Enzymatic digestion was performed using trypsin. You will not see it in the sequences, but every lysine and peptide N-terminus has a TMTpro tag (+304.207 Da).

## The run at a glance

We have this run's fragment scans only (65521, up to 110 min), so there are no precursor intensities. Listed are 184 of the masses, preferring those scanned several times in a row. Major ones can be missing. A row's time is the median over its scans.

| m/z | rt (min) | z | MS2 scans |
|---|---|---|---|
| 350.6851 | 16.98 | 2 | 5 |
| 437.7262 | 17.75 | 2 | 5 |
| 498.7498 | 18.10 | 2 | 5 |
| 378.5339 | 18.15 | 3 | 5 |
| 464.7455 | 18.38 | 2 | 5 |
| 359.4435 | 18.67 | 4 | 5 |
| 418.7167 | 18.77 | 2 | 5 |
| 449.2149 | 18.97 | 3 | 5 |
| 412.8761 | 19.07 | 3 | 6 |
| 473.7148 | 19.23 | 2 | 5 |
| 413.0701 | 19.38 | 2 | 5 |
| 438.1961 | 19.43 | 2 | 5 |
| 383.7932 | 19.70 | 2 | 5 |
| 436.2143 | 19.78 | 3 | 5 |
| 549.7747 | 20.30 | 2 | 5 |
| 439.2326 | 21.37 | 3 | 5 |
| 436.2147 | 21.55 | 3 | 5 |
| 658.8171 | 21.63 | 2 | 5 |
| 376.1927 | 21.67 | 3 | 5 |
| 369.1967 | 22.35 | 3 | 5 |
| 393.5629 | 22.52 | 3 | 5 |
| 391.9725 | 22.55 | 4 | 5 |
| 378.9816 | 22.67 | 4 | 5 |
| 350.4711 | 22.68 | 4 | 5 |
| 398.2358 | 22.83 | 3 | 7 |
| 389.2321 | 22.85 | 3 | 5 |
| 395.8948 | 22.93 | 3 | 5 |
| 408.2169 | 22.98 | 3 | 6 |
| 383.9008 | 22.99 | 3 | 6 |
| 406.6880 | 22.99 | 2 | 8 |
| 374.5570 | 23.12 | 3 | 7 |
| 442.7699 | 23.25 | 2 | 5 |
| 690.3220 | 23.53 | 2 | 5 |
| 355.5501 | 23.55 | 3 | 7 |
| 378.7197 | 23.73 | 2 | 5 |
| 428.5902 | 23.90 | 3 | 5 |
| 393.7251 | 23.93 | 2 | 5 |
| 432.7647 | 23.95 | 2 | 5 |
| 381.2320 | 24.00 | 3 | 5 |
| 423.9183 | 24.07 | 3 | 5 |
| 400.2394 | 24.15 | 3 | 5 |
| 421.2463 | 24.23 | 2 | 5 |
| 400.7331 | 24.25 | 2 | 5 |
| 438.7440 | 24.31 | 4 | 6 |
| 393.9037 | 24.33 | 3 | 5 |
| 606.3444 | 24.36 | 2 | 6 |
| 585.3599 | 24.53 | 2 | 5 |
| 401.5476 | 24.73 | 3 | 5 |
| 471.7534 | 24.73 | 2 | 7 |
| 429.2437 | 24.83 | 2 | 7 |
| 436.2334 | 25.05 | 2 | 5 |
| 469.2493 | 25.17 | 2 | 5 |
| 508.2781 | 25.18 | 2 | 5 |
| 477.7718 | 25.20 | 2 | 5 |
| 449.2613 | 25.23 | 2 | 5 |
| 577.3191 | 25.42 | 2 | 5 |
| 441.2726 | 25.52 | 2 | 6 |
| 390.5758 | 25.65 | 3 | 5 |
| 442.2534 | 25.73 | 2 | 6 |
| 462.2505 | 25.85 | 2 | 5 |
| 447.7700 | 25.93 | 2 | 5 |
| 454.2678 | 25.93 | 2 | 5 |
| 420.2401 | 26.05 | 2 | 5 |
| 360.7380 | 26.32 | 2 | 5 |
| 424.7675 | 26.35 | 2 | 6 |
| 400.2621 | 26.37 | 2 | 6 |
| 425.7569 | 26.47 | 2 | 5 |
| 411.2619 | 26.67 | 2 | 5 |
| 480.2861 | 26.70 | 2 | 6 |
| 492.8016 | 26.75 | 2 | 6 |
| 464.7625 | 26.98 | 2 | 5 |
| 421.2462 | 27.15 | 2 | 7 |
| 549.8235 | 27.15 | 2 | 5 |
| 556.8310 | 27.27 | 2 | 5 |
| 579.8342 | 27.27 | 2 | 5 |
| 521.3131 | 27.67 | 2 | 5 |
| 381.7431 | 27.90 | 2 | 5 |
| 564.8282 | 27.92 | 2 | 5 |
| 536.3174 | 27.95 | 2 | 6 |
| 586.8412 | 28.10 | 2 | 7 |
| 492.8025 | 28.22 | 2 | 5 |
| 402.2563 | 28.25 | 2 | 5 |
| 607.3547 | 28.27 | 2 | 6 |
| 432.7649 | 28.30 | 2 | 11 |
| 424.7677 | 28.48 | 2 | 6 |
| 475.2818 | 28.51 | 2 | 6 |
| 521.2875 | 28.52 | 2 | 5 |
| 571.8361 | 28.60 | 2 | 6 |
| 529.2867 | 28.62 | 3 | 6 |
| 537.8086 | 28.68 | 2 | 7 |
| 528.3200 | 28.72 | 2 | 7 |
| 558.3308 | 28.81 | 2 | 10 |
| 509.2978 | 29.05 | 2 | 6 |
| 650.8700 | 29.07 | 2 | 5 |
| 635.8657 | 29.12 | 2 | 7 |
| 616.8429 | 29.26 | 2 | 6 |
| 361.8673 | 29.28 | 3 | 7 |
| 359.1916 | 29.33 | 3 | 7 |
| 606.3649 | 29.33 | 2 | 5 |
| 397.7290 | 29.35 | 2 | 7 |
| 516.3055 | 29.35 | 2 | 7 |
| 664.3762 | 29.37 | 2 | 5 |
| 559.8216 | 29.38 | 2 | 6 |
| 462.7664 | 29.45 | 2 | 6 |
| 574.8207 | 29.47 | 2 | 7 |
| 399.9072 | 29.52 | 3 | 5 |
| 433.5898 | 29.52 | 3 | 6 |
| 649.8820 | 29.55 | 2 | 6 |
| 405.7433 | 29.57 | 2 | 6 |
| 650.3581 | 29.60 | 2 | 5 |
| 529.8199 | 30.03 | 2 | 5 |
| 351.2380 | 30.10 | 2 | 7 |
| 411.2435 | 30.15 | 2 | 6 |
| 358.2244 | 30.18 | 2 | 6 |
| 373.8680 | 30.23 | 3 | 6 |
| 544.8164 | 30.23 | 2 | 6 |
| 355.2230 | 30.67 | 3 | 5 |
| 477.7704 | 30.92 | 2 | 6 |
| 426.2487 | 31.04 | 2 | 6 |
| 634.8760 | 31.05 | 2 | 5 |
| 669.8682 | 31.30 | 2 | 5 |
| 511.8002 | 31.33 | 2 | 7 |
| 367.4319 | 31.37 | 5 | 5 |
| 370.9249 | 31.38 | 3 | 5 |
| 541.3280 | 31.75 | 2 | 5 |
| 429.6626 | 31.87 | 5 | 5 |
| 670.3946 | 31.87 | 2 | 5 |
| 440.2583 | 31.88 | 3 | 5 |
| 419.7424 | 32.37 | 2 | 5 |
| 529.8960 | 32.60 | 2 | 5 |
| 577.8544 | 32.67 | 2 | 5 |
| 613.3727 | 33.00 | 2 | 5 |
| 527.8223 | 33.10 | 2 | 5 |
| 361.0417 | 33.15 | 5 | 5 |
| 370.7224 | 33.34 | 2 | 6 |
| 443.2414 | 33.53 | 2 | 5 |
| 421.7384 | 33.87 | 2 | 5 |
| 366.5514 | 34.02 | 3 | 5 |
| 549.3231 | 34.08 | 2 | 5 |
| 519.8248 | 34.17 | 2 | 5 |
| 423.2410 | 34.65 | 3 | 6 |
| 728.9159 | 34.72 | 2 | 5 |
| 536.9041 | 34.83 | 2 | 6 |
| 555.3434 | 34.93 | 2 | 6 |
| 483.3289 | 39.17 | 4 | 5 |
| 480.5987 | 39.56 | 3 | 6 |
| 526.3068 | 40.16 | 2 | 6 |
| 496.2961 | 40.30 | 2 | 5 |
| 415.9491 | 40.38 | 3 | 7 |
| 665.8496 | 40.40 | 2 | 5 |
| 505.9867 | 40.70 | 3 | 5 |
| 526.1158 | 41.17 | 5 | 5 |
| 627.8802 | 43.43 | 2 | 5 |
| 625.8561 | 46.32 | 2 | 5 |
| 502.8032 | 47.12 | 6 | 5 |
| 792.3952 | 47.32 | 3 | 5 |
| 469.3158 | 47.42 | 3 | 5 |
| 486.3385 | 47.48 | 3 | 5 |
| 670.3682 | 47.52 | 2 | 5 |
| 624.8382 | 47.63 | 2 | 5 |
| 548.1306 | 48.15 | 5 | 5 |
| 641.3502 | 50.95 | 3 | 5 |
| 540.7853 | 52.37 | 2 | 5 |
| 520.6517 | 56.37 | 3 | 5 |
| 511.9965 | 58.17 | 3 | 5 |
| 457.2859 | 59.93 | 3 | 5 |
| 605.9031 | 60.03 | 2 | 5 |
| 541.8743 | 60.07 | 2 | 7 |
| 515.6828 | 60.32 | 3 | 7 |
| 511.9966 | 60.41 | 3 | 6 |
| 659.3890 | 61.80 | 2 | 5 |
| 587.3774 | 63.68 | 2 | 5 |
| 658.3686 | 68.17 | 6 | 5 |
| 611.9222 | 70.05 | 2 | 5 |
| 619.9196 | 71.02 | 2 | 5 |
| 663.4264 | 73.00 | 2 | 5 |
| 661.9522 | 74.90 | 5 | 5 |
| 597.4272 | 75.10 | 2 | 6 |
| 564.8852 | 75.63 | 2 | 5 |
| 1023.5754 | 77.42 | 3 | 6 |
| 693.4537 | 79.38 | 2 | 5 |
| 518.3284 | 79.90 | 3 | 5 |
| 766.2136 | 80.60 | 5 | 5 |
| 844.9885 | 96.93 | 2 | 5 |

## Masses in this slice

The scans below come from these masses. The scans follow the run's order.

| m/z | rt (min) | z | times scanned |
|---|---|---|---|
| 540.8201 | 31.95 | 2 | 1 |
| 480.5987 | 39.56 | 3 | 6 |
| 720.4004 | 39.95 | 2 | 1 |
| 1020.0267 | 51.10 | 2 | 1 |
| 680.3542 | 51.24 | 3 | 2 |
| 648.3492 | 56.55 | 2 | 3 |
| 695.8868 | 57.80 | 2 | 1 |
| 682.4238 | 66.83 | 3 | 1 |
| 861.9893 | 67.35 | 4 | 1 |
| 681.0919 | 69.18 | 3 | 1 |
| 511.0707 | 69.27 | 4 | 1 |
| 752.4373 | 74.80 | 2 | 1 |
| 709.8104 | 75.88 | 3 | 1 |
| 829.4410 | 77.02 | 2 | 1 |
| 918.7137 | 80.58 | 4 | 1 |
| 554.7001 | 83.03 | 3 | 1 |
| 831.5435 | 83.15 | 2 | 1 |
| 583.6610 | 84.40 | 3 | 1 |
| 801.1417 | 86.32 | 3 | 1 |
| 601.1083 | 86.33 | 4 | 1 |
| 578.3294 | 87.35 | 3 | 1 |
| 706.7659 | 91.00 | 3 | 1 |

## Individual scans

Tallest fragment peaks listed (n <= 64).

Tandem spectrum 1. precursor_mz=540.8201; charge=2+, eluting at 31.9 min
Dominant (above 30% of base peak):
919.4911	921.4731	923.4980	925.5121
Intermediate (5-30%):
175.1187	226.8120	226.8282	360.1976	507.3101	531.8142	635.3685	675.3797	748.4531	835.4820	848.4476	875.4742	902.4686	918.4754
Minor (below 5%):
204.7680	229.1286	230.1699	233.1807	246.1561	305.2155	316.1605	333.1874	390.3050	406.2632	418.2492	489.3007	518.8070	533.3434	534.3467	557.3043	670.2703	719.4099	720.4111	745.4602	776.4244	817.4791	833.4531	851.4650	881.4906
Match: TTQISAR
Match confidence: 99%
Peak identities:
mz,ion
175.1187,y1
229.1286,y2-NH3
246.1561,y2
305.2155,cleaved tag
316.1605,y3-NH3
333.1874,y3
406.2632,b1
489.3007,b2-H2O
507.3101,b2
531.8142,precursor-H2O++
557.3043,y5-NH3
635.3685,b3
675.3797,y6
748.4531,b4
817.4791,b5-H2O
835.4820,b5

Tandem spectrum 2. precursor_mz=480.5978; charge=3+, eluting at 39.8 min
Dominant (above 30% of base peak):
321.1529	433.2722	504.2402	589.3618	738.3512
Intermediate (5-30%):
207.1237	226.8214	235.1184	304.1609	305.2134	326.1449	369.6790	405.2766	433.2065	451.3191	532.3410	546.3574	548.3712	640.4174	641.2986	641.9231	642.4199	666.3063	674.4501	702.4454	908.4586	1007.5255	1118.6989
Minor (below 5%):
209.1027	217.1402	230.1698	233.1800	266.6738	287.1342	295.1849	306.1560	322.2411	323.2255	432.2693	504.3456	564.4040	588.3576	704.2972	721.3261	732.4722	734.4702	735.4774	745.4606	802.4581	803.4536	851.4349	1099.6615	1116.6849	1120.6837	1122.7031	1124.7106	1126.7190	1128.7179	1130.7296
Match: QVGIPHAEER
Match confidence: 90%
Peak identities:
mz,ion
207.1237,internal PH-CO
209.1027,internal HA
235.1184,internal PH
287.1342,y2-NH3
304.1609,y2
305.2134,cleaved tag
306.1560,internal PHA
321.1529,y5++
369.6790,y6++
405.2766,a1
433.2065,y3
433.2722,b1
504.2402,y4
504.3456,a2
532.3410,b2
589.3618,b3
641.2986,y5
674.4501,a4
702.4454,b4
721.3261,y6-NH3
738.3512,y6
851.4349,y7
908.4586,y8
1007.5255,y9

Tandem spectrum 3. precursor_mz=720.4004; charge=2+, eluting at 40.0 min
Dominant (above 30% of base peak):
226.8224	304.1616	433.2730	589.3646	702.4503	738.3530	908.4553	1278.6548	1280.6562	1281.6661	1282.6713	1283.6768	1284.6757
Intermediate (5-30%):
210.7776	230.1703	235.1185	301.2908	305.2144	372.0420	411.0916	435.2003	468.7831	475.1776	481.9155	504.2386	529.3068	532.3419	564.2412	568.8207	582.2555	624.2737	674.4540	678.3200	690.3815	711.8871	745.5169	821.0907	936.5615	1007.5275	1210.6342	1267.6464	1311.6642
Same neutral mass as scan 2, at another charge and at about the same time. Recurring here: that scan's b2, b3, b4, y2, y4, y6, y8 and y9.
Match: QVGIPHAEER
Match confidence: 99%
Peak identities:
mz,ion
304.1616,y2
305.2144,cleaved tag
433.2730,b1
435.2003,internal PHAE
468.7831,b6++
504.2386,y4
532.3419,b2
564.2412,internal PHAEE
568.8207,b8++
589.3646,b3
624.2737,y5-NH3
674.4540,a4
702.4503,b4
711.8871,precursor-NH3++
738.3530,y6
908.4553,y8
936.5615,b6
1007.5275,y9

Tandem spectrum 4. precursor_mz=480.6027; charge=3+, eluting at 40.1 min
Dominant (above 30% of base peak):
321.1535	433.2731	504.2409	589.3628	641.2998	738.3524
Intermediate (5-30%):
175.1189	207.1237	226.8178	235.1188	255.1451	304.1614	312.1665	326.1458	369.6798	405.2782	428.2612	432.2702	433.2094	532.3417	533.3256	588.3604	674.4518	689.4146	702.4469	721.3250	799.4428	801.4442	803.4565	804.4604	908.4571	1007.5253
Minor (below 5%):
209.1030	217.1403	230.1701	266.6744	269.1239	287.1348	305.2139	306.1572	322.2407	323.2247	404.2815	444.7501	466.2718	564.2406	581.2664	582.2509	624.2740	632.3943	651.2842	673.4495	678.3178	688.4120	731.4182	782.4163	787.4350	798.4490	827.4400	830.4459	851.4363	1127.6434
The same neutral mass as scan 3, in a different charge state and at about the same time. Shared peaks include scan 3's b2, b3, b4, y2, y4, y6, y8 and y9.
Match: QVGIPHAEER
Match confidence: 99%
Peak identities:
mz,ion
175.1189,y1
207.1237,internal PH-CO
209.1030,internal HA
235.1188,internal PH
287.1348,y2-NH3
304.1614,y2
305.2139,cleaved tag
306.1572,internal PHA
321.1535,y5++
369.6798,y6++
405.2782,a1
433.2731,b1
504.2409,y4
532.3417,b2
564.2406,internal PHAEE
589.3628,b3
624.2740,y5-NH3
641.2998,y5
674.4518,a4
702.4469,b4
721.3250,y6-NH3
738.3524,y6
851.4363,y7
908.4571,y8
1007.5253,y9

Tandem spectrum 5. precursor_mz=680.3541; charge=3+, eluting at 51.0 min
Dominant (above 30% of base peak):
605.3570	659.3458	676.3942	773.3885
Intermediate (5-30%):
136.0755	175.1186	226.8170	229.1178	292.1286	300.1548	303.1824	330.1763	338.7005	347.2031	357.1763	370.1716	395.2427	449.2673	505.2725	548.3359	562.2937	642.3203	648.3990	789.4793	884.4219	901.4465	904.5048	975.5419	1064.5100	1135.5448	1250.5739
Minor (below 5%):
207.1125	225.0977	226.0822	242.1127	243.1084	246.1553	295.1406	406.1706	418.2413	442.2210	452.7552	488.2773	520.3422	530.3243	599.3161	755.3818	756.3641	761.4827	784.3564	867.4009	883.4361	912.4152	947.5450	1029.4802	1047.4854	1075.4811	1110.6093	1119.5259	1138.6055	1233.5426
Match: GSVGAIDAYQNPGSATAR
Match confidence: 99%
Peak identities:
mz,ion
136.0755,Y immonium
175.1186,y1
229.1178,internal ID
242.1127,internal PGS
243.1084,internal QN
246.1553,y2
292.1286,internal YQ
300.1548,internal AID
330.1763,y7++
347.2031,y3
357.1763,internal GAID
406.1706,internal YQN
418.2413,y4
442.2210,y9-H2O++
449.2673,b2
505.2725,y5
520.3422,a3
530.3243,b3-H2O
548.3359,b3
562.2937,y6
605.3570,b4
642.3203,y7-NH3
648.3990,a5
659.3458,y7
676.3942,b5
755.3818,y8-H2O
756.3641,y8-NH3
761.4827,a6
773.3885,y8
789.4793,b6
883.4361,y9-H2O
884.4219,y9-NH3
901.4465,y9
904.5048,b7
947.5450,a8
975.5419,b8
1047.4854,y10-NH3
1064.5100,y10
1110.6093,a9
1135.5448,y11
1138.6055,b9
1233.5426,y12-NH3
1250.5739,y12

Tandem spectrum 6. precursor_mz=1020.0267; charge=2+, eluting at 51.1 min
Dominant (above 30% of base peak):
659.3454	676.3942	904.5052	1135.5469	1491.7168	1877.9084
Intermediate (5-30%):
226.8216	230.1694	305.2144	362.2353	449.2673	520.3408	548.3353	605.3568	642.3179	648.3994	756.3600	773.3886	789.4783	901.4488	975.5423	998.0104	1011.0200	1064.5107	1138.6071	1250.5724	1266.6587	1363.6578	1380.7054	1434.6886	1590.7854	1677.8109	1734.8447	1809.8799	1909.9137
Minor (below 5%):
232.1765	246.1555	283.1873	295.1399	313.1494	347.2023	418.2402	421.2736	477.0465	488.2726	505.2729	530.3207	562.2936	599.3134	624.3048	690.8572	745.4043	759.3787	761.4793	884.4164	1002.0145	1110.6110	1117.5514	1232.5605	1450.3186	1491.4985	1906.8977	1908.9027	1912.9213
The same neutral mass as scan 5, at another charge and at about the same time. Recurring here: scan 5's y5, y6, y7, y8, y9, y10, y11 and y12.
Match: GSVGAIDAYQNPGSATAR
Match confidence: 99%
Peak identities:
mz,ion
246.1555,y2
305.2144,cleaved tag
313.1494,internal PGSA
347.2023,y3
362.2353,b1
418.2402,y4
421.2736,a2
449.2673,b2
505.2729,y5
520.3408,a3
530.3207,b3-H2O
548.3353,b3
562.2936,y6
605.3568,b4
642.3179,y7-NH3
648.3994,a5
659.3454,y7
676.3942,b5
756.3600,y8-NH3
761.4793,a6
773.3886,y8
789.4783,b6
884.4164,y9-NH3
901.4488,y9
904.5052,b7
975.5423,b8
1011.0200,precursor-H2O++
1064.5107,y10
1110.6110,a9
1135.5469,y11
1138.6071,b9
1232.5605,y12-H2O
1250.5724,y12
1266.6587,b10
1363.6578,y13
1380.7054,b11
1434.6886,y14
1491.7168,y15
1590.7854,y16
1677.8109,y17

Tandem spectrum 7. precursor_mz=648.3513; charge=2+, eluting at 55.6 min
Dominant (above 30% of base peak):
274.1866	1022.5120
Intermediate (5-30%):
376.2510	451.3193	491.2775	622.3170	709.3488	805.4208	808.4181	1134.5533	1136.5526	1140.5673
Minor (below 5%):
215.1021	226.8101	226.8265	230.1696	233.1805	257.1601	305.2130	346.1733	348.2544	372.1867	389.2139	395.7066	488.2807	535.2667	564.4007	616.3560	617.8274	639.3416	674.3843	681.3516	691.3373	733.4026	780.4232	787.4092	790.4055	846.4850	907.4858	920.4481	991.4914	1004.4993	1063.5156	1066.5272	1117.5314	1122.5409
Match: ADMSVVDVR
Match confidence: 99%
Peak identities:
mz,ion
215.1021,internal VD
257.1601,y2-NH3
274.1866,y2
305.2130,cleaved tag
348.2544,a1
372.1867,y3-NH3
376.2510,b1
389.2139,y3
488.2807,y4
491.2775,b2
622.3170,b3
639.3416,precursor-H2O++
674.3843,y6
681.3516,a4
691.3373,b4-H2O
709.3488,b4
780.4232,a5
787.4092,y7-H2O
790.4055,b5-H2O
805.4208,y7
808.4181,b5
907.4858,b6
920.4481,y8
1004.4993,b7-H2O
1022.5120,b7

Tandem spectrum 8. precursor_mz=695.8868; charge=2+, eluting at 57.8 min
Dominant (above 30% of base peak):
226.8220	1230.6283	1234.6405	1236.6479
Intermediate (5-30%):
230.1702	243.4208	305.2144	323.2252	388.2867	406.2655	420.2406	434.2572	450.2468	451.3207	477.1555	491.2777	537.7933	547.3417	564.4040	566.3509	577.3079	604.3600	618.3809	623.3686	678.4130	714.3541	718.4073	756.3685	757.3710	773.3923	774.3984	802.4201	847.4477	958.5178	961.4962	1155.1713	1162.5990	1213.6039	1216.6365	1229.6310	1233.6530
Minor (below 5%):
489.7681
Match: ELAPPEQFR
Match confidence: 90%
Peak identities:
mz,ion
305.2144,cleaved tag
406.2655,a1
434.2572,b1
450.2468,y3
547.3417,b2
618.3809,b3
756.3685,y6-NH3
773.3923,y6

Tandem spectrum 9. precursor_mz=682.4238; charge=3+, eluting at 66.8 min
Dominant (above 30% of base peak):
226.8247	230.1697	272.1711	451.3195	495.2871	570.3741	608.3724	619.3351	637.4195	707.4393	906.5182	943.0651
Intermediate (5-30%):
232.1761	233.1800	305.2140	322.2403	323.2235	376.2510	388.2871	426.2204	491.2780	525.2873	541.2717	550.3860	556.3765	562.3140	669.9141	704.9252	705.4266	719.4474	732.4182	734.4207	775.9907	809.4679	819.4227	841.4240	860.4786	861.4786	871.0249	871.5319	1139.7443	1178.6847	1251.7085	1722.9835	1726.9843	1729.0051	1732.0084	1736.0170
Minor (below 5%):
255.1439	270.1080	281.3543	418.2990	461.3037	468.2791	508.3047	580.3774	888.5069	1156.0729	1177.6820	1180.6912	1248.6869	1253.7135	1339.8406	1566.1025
Match: W(kyn)LVKPGDSVK
Match confidence: 90%
Peak identities:
mz,ion
270.1080,internal PGD
305.2140,cleaved tag
451.3195,y1
495.2871,b1
550.3860,y2
570.3741,b4++
580.3774,a2
608.3724,b2
637.4195,y3
669.9141,y7++
704.9252,b7++
705.4266,b7++ isotope
707.4393,b3
719.4474,y8++
775.9907,y9++
809.4679,y5
888.5069,y6-H2O
906.5182,y6
1139.7443,b4

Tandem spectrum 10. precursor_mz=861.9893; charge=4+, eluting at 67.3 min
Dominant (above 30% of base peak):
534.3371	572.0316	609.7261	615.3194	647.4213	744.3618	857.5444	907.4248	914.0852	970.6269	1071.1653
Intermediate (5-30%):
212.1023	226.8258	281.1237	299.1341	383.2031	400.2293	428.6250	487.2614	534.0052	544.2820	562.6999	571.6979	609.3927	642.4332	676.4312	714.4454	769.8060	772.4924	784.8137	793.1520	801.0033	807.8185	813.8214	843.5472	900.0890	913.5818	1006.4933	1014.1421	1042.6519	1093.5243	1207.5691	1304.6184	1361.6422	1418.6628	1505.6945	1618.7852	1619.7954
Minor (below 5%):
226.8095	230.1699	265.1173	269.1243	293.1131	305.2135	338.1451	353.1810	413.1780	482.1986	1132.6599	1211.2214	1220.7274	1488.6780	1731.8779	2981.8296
Match: KKNPYGIILSGGPNSVYEAGSPQR
Match confidence: 99%
Peak identities:
mz,ion
212.1023,internal NP
265.1173,internal YE-CO
269.1243,internal GPN
281.1237,internal PNS-H2O
293.1131,internal YE
299.1341,internal PNS
305.2135,cleaved tag
383.2031,y3-NH3
400.2293,y3
428.6250,b3+++
487.2614,y4
534.3371,b6+++
544.2820,y5
572.0316,b7+++
609.7261,b8+++
615.3194,y6
642.4332,b3++
647.4213,b9+++
676.4312,b10+++
714.4454,b12+++
744.3618,y7
772.4924,b5++
784.8137,b14+++
801.0033,b6++
813.8214,b15+++
857.5444,b7++
907.4248,y8
914.0852,b8++
970.6269,b9++
1006.4933,y9
1014.1421,b10++
1042.6519,b11++
1071.1653,b12++
1093.5243,y10
1207.5691,y11
1211.2214,b15-H2O++
1304.6184,y12
1361.6422,y13
1418.6628,y14
1488.6780,y15-NH3
1505.6945,y15
1618.7852,y16
1619.7954,y16 isotope
1731.8779,y17

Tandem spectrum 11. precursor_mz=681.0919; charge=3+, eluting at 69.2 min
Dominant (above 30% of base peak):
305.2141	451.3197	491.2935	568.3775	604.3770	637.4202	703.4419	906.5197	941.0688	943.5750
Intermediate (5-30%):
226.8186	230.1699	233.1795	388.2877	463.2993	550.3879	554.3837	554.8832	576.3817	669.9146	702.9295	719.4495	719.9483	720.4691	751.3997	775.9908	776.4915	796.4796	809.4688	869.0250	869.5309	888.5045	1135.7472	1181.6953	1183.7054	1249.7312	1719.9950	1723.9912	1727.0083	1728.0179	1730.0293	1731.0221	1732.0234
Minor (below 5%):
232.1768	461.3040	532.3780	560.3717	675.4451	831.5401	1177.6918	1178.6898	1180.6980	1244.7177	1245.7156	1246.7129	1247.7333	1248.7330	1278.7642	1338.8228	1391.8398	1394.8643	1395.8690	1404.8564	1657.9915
Compared with scan 9, the neutral mass is about 4.00 Da lighter. The peaks in common include that scan's y1, y2, y3, y5, y6, y7++, y8++ and y9++. Shifted by that mass, divided by the ion's charge: scan 9's b1 to 491.2935, b2 to 604.3770, b3 to 703.4419, b4 to 1135.7472, b4++ to 568.3775.
Match: WLVKPGDSVK
Match confidence: 99%
Peak identities:
mz,ion
305.2141,cleaved tag
451.3197,y1
463.2993,a1
491.2935,b1
532.3780,y2-H2O
550.3879,y2
568.3775,b4++
576.3817,a2
604.3770,b2
637.4202,y3
669.9146,y7++
675.4451,a3
702.9295,b7++
703.4419,b3
719.4495,y8++
719.9483,y8++ isotope
775.9908,y9++
776.4915,y9++ isotope
809.4688,y5
888.5045,y6-H2O
906.5197,y6
1135.7472,b4
1338.8228,y7
1404.8564,b7

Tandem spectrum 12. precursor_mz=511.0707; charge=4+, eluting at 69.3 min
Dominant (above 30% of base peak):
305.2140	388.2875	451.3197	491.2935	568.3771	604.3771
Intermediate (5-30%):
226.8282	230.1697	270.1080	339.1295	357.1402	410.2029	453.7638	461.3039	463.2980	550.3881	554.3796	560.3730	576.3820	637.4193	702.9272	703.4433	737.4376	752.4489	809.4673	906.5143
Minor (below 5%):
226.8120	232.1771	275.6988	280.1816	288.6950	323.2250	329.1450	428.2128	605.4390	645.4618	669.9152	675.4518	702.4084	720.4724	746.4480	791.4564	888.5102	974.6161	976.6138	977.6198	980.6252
The same neutral mass as scan 11, in a different charge state and at about the same time. Shared peaks include scan 11's b4++, b7++, y1, y2, y3, y5, y6 and y7++.
Match: WLVKPGDSVK
Match confidence: 99%
Peak identities:
mz,ion
270.1080,internal PGD
275.6988,y2++
305.2140,cleaved tag
357.1402,internal PGDS
451.3197,y1
453.7638,y6++
463.2980,a1
491.2935,b1
550.3881,y2
568.3771,b4++
576.3820,a2
604.3771,b2
637.4193,y3
645.4618,internal LVK
669.9152,y7++
675.4518,a3
702.4084,internal KPGD
702.9272,b7++
703.4433,b3
737.4376,b8-H2O++
746.4480,b8++
752.4489,y4
791.4564,y5-H2O
809.4673,y5
888.5102,y6-H2O
906.5143,y6

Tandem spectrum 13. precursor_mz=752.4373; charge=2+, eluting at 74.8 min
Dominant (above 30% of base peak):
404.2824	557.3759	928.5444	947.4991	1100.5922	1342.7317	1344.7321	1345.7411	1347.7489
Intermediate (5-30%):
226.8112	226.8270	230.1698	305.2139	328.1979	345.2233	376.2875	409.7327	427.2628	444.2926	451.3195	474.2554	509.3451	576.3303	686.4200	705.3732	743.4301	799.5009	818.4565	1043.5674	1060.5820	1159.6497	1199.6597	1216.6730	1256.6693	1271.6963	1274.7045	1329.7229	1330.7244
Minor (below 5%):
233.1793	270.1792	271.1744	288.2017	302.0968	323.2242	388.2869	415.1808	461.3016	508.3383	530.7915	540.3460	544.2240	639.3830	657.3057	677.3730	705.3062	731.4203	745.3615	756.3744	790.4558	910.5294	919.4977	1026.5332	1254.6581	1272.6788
Match: VGDEIEIVGIR
Match confidence: 99%
Peak identities:
mz,ion
270.1792,internal IVG
271.1744,y2-NH3
288.2017,y2
302.0968,internal GDE
305.2139,cleaved tag
328.1979,y3-NH3
345.2233,y3
376.2875,a1
404.2824,b1
415.1808,internal GDEI
427.2628,y4-NH3
444.2926,y4
461.3016,b2
540.3460,y5-NH3
557.3759,y5
576.3303,b3
677.3730,a4
686.4200,y6
705.3732,b4
743.4301,precursor-H2O++
790.4558,a5
799.5009,y7
818.4565,b5
910.5294,y8-H2O
919.4977,a6
928.5444,y8
947.4991,b6
1043.5674,y9
1060.5820,b7
1100.5922,y10
1159.6497,b8
1216.6730,b9

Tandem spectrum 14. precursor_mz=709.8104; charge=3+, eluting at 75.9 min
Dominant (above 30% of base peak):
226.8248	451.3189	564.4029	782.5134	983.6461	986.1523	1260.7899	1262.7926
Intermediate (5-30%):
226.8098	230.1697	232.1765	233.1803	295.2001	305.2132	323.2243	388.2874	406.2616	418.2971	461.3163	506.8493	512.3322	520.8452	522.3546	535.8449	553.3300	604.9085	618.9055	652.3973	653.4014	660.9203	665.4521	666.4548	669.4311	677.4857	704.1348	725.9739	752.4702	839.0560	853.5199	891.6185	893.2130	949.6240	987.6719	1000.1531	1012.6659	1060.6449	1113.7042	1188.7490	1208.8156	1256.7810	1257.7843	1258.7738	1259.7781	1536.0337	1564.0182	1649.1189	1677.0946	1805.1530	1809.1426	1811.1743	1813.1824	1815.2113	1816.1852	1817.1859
Match: RKFPVTILLK
Match confidence: 99%
Peak identities:
mz,ion
305.2132,cleaved tag
451.3189,y1
461.3163,b1
512.3322,b3-NH3++
520.8452,b3++
564.4029,y2
618.9055,b5++
660.9203,b6-NH3++
669.4311,b6++
677.4857,y3
704.1348,precursor-NH3+++
725.9739,b7++
782.5134,b8++
839.0560,b9++
891.6185,y5
1536.0337,a8
1564.0182,b8
1649.1189,a9
1677.0946,b9

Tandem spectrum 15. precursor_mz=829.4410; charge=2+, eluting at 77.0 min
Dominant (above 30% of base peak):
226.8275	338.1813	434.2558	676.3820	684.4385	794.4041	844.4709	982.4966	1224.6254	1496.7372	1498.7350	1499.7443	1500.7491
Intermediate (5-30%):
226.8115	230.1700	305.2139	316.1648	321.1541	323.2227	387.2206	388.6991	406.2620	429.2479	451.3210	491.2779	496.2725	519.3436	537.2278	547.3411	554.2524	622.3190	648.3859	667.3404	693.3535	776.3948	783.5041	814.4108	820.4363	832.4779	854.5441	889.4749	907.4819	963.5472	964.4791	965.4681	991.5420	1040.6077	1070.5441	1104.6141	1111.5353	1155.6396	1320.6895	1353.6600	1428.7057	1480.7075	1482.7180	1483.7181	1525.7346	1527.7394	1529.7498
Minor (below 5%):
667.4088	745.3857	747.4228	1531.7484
Match: ELEPAFLSEYR
Match confidence: 99%
Peak identities:
mz,ion
305.2139,cleaved tag
316.1648,internal PAF
321.1541,y2-NH3
338.1813,y2
406.2620,a1
429.2479,internal PAFL
434.2558,b1
519.3436,a2
537.2278,y4-NH3
547.3411,b2
554.2524,y4
648.3859,a3
667.3404,y5
676.3820,b3
814.4108,y6
820.4363,precursor-H2O++
844.4709,b5
963.5472,a6
964.4791,y8-H2O
965.4681,y8-NH3
982.4966,y8
991.5420,b6
1104.6141,b7
1111.5353,y9
1224.6254,y10
1320.6895,b9

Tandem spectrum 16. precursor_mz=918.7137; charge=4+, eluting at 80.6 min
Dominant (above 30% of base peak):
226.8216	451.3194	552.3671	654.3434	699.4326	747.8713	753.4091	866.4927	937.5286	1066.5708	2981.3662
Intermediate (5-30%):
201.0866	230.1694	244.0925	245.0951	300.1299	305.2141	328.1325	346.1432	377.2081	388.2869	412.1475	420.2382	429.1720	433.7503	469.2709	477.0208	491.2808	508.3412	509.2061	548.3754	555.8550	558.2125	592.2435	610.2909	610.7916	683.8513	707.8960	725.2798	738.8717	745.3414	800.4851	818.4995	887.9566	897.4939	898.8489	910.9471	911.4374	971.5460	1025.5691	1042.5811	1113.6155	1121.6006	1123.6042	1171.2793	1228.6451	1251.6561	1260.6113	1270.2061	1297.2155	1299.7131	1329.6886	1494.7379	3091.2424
Match: DAYVLAEGQNELQVPM(ox)TYTDAAGNTFTK
Match confidence: 99%
Peak identities:
mz,ion
201.0866,internal AE
244.0925,internal NE
245.0951,internal PM(ox)
300.1299,internal GQN
305.2141,cleaved tag
328.1325,internal PM(ox)T-H2O
346.1432,internal PM(ox)T
420.2382,b1
429.1720,internal EGQN
451.3194,y1
491.2808,b2
509.2061,internal PM(ox)TY
552.3671,y2
654.3434,b3
699.4326,y3
725.2798,internal PM(ox)TYTD
753.4091,b4
800.4851,y4
866.4927,b5
897.4939,y5-NH3
910.9471,y14-NH3++
937.5286,b6
971.5460,y6
1025.5691,y7-NH3
1042.5811,y7
1066.5708,b7
1113.6155,y8
1123.6042,b8
1228.6451,y9
1251.6561,b9
1329.6886,y10
1494.7379,b11

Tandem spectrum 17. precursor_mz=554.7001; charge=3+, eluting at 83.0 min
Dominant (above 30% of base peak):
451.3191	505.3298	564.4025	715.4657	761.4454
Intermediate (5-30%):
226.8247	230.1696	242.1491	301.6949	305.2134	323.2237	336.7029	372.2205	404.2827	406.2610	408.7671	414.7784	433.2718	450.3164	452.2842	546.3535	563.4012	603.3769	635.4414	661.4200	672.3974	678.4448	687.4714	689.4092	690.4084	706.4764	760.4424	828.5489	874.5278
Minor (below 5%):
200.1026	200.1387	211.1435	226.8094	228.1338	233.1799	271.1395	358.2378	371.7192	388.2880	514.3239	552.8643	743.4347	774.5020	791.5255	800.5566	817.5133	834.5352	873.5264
Match: TVPLIQAALK
Match confidence: 99%
Peak identities:
mz,ion
200.1026,internal QA
211.1435,internal PL
242.1491,internal IQ
271.1395,internal QAA
305.2134,cleaved tag
406.2610,b1
451.3191,y1
452.2842,internal PLIQ
505.3298,b2
564.4025,y2
635.4414,y3
687.4714,a4
706.4764,y4
715.4657,b4
800.5566,a5
817.5133,y5-NH3
828.5489,b5
834.5352,y5

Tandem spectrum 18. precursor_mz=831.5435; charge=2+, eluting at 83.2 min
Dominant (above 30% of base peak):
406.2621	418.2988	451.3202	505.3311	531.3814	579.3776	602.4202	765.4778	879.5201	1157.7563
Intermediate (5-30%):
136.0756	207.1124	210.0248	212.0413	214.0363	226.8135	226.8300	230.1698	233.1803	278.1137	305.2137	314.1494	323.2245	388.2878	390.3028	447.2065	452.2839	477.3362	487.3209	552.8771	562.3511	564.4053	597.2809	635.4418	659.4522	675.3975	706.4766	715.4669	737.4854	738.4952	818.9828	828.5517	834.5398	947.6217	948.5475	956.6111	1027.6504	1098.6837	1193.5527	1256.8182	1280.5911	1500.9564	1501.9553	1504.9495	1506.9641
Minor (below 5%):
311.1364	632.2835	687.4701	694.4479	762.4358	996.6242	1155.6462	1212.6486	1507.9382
The same neutral mass as scan 17, at another charge and at about the same time. The peaks in common include that scan's b2, b4, b5, y1, y2, y3, y4 and y5.
Match: TVPLIQAALK
Match confidence: 99%
Peak identities:
mz,ion
305.2137,cleaved tag
406.2621,b1
451.3202,y1
452.2839,internal PLIQ
477.3362,a2
487.3209,b2-H2O
505.3311,b2
564.4053,y2
579.3776,y8++
635.4418,y3
687.4701,a4
706.4766,y4
715.4669,b4
828.5517,b5
834.5398,y5
947.6217,y6
956.6111,b6
1027.6504,b7
1098.6837,b8
1157.7563,y8
1256.8182,y9

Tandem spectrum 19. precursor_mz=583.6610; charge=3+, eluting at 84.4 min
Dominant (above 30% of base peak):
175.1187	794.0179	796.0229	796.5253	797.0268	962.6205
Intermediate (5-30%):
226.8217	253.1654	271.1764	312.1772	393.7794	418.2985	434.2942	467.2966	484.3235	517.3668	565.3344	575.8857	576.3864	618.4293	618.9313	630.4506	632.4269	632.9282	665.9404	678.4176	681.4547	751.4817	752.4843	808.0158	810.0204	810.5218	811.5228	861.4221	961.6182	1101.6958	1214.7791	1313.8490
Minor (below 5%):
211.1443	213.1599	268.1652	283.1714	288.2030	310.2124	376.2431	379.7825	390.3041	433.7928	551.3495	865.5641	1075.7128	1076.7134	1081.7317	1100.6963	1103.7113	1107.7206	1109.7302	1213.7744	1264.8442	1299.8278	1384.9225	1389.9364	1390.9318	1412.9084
Match: LM(ox)LPISLSFDHR
Match confidence: 90%
Peak identities:
mz,ion
175.1187,y1
312.1772,y2
390.3041,a1
418.2985,b1
565.3344,b2
678.4176,b3
861.4221,y7
Likely co-fragmented peptide: IVIRPLPGLPVIR [z=3] - y2 288.2030, y4 484.3235, b2 517.3668, b3 630.4506, y7 751.4817, y9 961.6182

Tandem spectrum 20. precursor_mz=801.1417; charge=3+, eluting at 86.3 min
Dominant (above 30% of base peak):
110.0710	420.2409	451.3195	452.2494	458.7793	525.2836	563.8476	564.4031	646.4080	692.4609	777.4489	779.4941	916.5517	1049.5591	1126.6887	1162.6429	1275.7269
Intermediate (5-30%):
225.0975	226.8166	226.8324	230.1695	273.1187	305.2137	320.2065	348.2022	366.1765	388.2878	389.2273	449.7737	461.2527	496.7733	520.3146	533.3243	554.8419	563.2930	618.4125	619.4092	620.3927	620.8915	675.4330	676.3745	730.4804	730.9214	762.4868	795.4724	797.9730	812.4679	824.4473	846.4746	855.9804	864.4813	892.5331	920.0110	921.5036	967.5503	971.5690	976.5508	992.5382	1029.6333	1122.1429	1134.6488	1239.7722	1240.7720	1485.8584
Match: DLLMSGAGLLPLHSQLK
Match confidence: 99%
Peak identities:
mz,ion
110.0710,H immonium
225.0975,internal HS
273.1187,internal SGAG
305.2137,cleaved tag
348.2022,internal PLH
420.2409,b1
449.7737,y5-H2O++
451.3195,y1
458.7793,y5++
533.3243,b2
554.8419,y7-H2O++
563.2930,internal PLHSQ
563.8476,y7++
564.4031,y2
618.4125,a3
620.3927,y8++
620.8915,y8++ isotope
646.4080,b3
675.4330,y3-NH3
676.3745,internal PLHSQL
692.4609,y3
777.4489,b4
779.4941,y4
795.4724,precursor-NH3+++
846.4746,b5-H2O
864.4813,b5
916.5517,y5
921.5036,b6
992.5382,b7
1029.6333,y6
1049.5591,b8
1126.6887,y7
1134.6488,a9
1162.6429,b9
1239.7722,y8
1240.7720,y8 isotope
1275.7269,b10
1485.8584,b12

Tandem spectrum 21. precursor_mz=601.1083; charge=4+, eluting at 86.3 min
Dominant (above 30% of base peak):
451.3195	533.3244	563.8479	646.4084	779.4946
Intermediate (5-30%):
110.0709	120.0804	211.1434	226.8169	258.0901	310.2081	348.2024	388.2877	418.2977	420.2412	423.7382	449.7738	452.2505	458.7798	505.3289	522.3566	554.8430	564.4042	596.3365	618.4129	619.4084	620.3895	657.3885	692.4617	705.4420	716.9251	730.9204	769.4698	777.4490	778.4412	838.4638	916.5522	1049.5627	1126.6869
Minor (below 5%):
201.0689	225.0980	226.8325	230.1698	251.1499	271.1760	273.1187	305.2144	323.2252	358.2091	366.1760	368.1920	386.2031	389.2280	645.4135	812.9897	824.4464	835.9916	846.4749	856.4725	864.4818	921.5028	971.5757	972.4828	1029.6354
The same neutral mass as scan 20, at another charge and at about the same time. The peaks in common include scan 20's y3, y4, y5, y5++, y6, y7, y7++ and y8++.
Match: DLLMSGAGLLPLHSQLK
Match confidence: 99%
Peak identities:
mz,ion
110.0709,H immonium
211.1434,internal LP
225.0980,internal HS
251.1499,internal LH
273.1187,internal SGAG
305.2144,cleaved tag
348.2024,internal PLH
420.2412,b1
449.7738,y5-H2O++
451.3195,y1
458.7798,y5++
505.3289,a2
533.3244,b2
554.8430,y7-H2O++
563.8479,y7++
564.4042,y2
618.4129,a3
620.3895,y8++
646.4084,b3
692.4617,y3
705.4420,y10++
769.4698,y12++
777.4490,b4
779.4946,y4
812.9897,y13++
846.4749,b5-H2O
864.4818,b5
916.5522,y5
921.5028,b6
1029.6354,y6
1049.5627,b8
1126.6869,y7

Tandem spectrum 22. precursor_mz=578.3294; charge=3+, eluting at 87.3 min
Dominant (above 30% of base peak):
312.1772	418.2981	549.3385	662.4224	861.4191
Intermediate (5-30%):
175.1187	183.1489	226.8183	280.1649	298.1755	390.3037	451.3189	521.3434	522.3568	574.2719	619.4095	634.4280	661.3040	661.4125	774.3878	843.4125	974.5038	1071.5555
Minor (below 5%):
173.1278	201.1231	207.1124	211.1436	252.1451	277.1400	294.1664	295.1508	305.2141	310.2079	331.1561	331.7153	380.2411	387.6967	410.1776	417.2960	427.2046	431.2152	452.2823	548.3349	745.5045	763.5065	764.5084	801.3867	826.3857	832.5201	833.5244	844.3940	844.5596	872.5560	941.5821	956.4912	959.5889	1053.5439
Relative to scan 19, this peptide measures about 15.99 Da lighter. Shared peaks include scan 19's b1, y1, y2 and y7. Shifted by that mass: scan 19's b2 to 549.3385, b3 to 662.4224.
Match: LMLPISLSFDHR
Match confidence: 99%
Peak identities:
mz,ion
173.1278,internal IS-CO
175.1187,y1
183.1489,internal LP-CO
201.1231,internal IS
211.1436,internal LP
280.1649,internal PIS-H2O
294.1664,y2-H2O
295.1508,y2-NH3
298.1755,internal PIS
305.2141,cleaved tag
312.1772,y2
331.1561,y5++
387.6967,y6++
390.3037,a1
410.1776,y3-NH3
418.2981,b1
427.2046,y3
431.2152,y7++
521.3434,a2
549.3385,b2
574.2719,y4
634.4280,a3
661.3040,y5
662.4224,b3
774.3878,y6
843.4125,y7-H2O
844.3940,y7-NH3
844.5596,a5
861.4191,y7
872.5560,b5
941.5821,b6-H2O
956.4912,y8-H2O
959.5889,b6
974.5038,y8
1053.5439,y9-H2O
1071.5555,y9

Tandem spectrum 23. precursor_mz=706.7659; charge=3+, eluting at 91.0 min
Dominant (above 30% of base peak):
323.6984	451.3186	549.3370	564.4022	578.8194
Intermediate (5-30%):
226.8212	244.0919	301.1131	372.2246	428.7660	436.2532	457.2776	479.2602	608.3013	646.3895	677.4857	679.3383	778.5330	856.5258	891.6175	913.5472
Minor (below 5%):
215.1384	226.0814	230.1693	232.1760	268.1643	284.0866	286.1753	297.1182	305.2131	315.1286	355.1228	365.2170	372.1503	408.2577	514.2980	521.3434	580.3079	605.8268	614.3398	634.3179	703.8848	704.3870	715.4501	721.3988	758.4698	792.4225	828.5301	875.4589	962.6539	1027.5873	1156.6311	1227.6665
Match: MLPPLGNEAITLLK
Match confidence: 99%
Peak identities:
mz,ion
215.1384,internal IT
226.0814,internal NE-H2O
244.0919,internal NE
268.1643,internal PLG
286.1753,internal AIT
297.1182,internal NEA-H2O
301.1131,internal GNE
305.2131,cleaved tag
315.1286,internal NEA
365.2170,internal PPLG
372.1503,internal GNEA
408.2577,a1
436.2532,b1
451.3186,y1
479.2602,internal PPLGN
521.3434,a2
549.3370,b2
564.4022,y2
608.3013,internal PPLGNE
646.3895,b3
677.4857,y3
778.5330,y4
828.5301,a5
856.5258,b5
891.6175,y5
913.5472,b6
962.6539,y6
1027.5873,b7
1156.6311,b8
1227.6665,b9

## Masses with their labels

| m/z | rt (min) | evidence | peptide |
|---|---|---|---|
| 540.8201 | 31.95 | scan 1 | TTQISAR |
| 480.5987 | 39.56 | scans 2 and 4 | QVGIPHAEER |
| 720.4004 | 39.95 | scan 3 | QVGIPHAEER |
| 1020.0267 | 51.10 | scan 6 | GSVGAIDAYQNPGSATAR |
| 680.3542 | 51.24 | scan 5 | GSVGAIDAYQNPGSATAR |
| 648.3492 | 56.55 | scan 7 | ADMSVVDVR |
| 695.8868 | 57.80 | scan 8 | ELAPPEQFR |
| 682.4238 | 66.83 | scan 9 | W(kyn)LVKPGDSVK |
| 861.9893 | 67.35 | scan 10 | KKNPYGIILSGGPNSVYEAGSPQR |
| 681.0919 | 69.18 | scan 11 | WLVKPGDSVK |
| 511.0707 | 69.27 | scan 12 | WLVKPGDSVK |
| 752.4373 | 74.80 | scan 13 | VGDEIEIVGIR |
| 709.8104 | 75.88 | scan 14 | RKFPVTILLK |
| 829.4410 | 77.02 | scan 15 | ELEPAFLSEYR |
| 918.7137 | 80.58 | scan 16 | DAYVLAEGQNELQVPM(ox)TYTDAAGNTFTK |
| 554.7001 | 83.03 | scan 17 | TVPLIQAALK |
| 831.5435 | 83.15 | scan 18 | TVPLIQAALK |
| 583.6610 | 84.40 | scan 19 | LM(ox)LPISLSFDHR |
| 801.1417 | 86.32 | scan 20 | DLLMSGAGLLPLHSQLK |
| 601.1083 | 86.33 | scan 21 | DLLMSGAGLLPLHSQLK |
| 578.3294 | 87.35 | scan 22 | LMLPISLSFDHR |
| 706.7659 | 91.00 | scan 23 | MLPPLGNEAITLLK |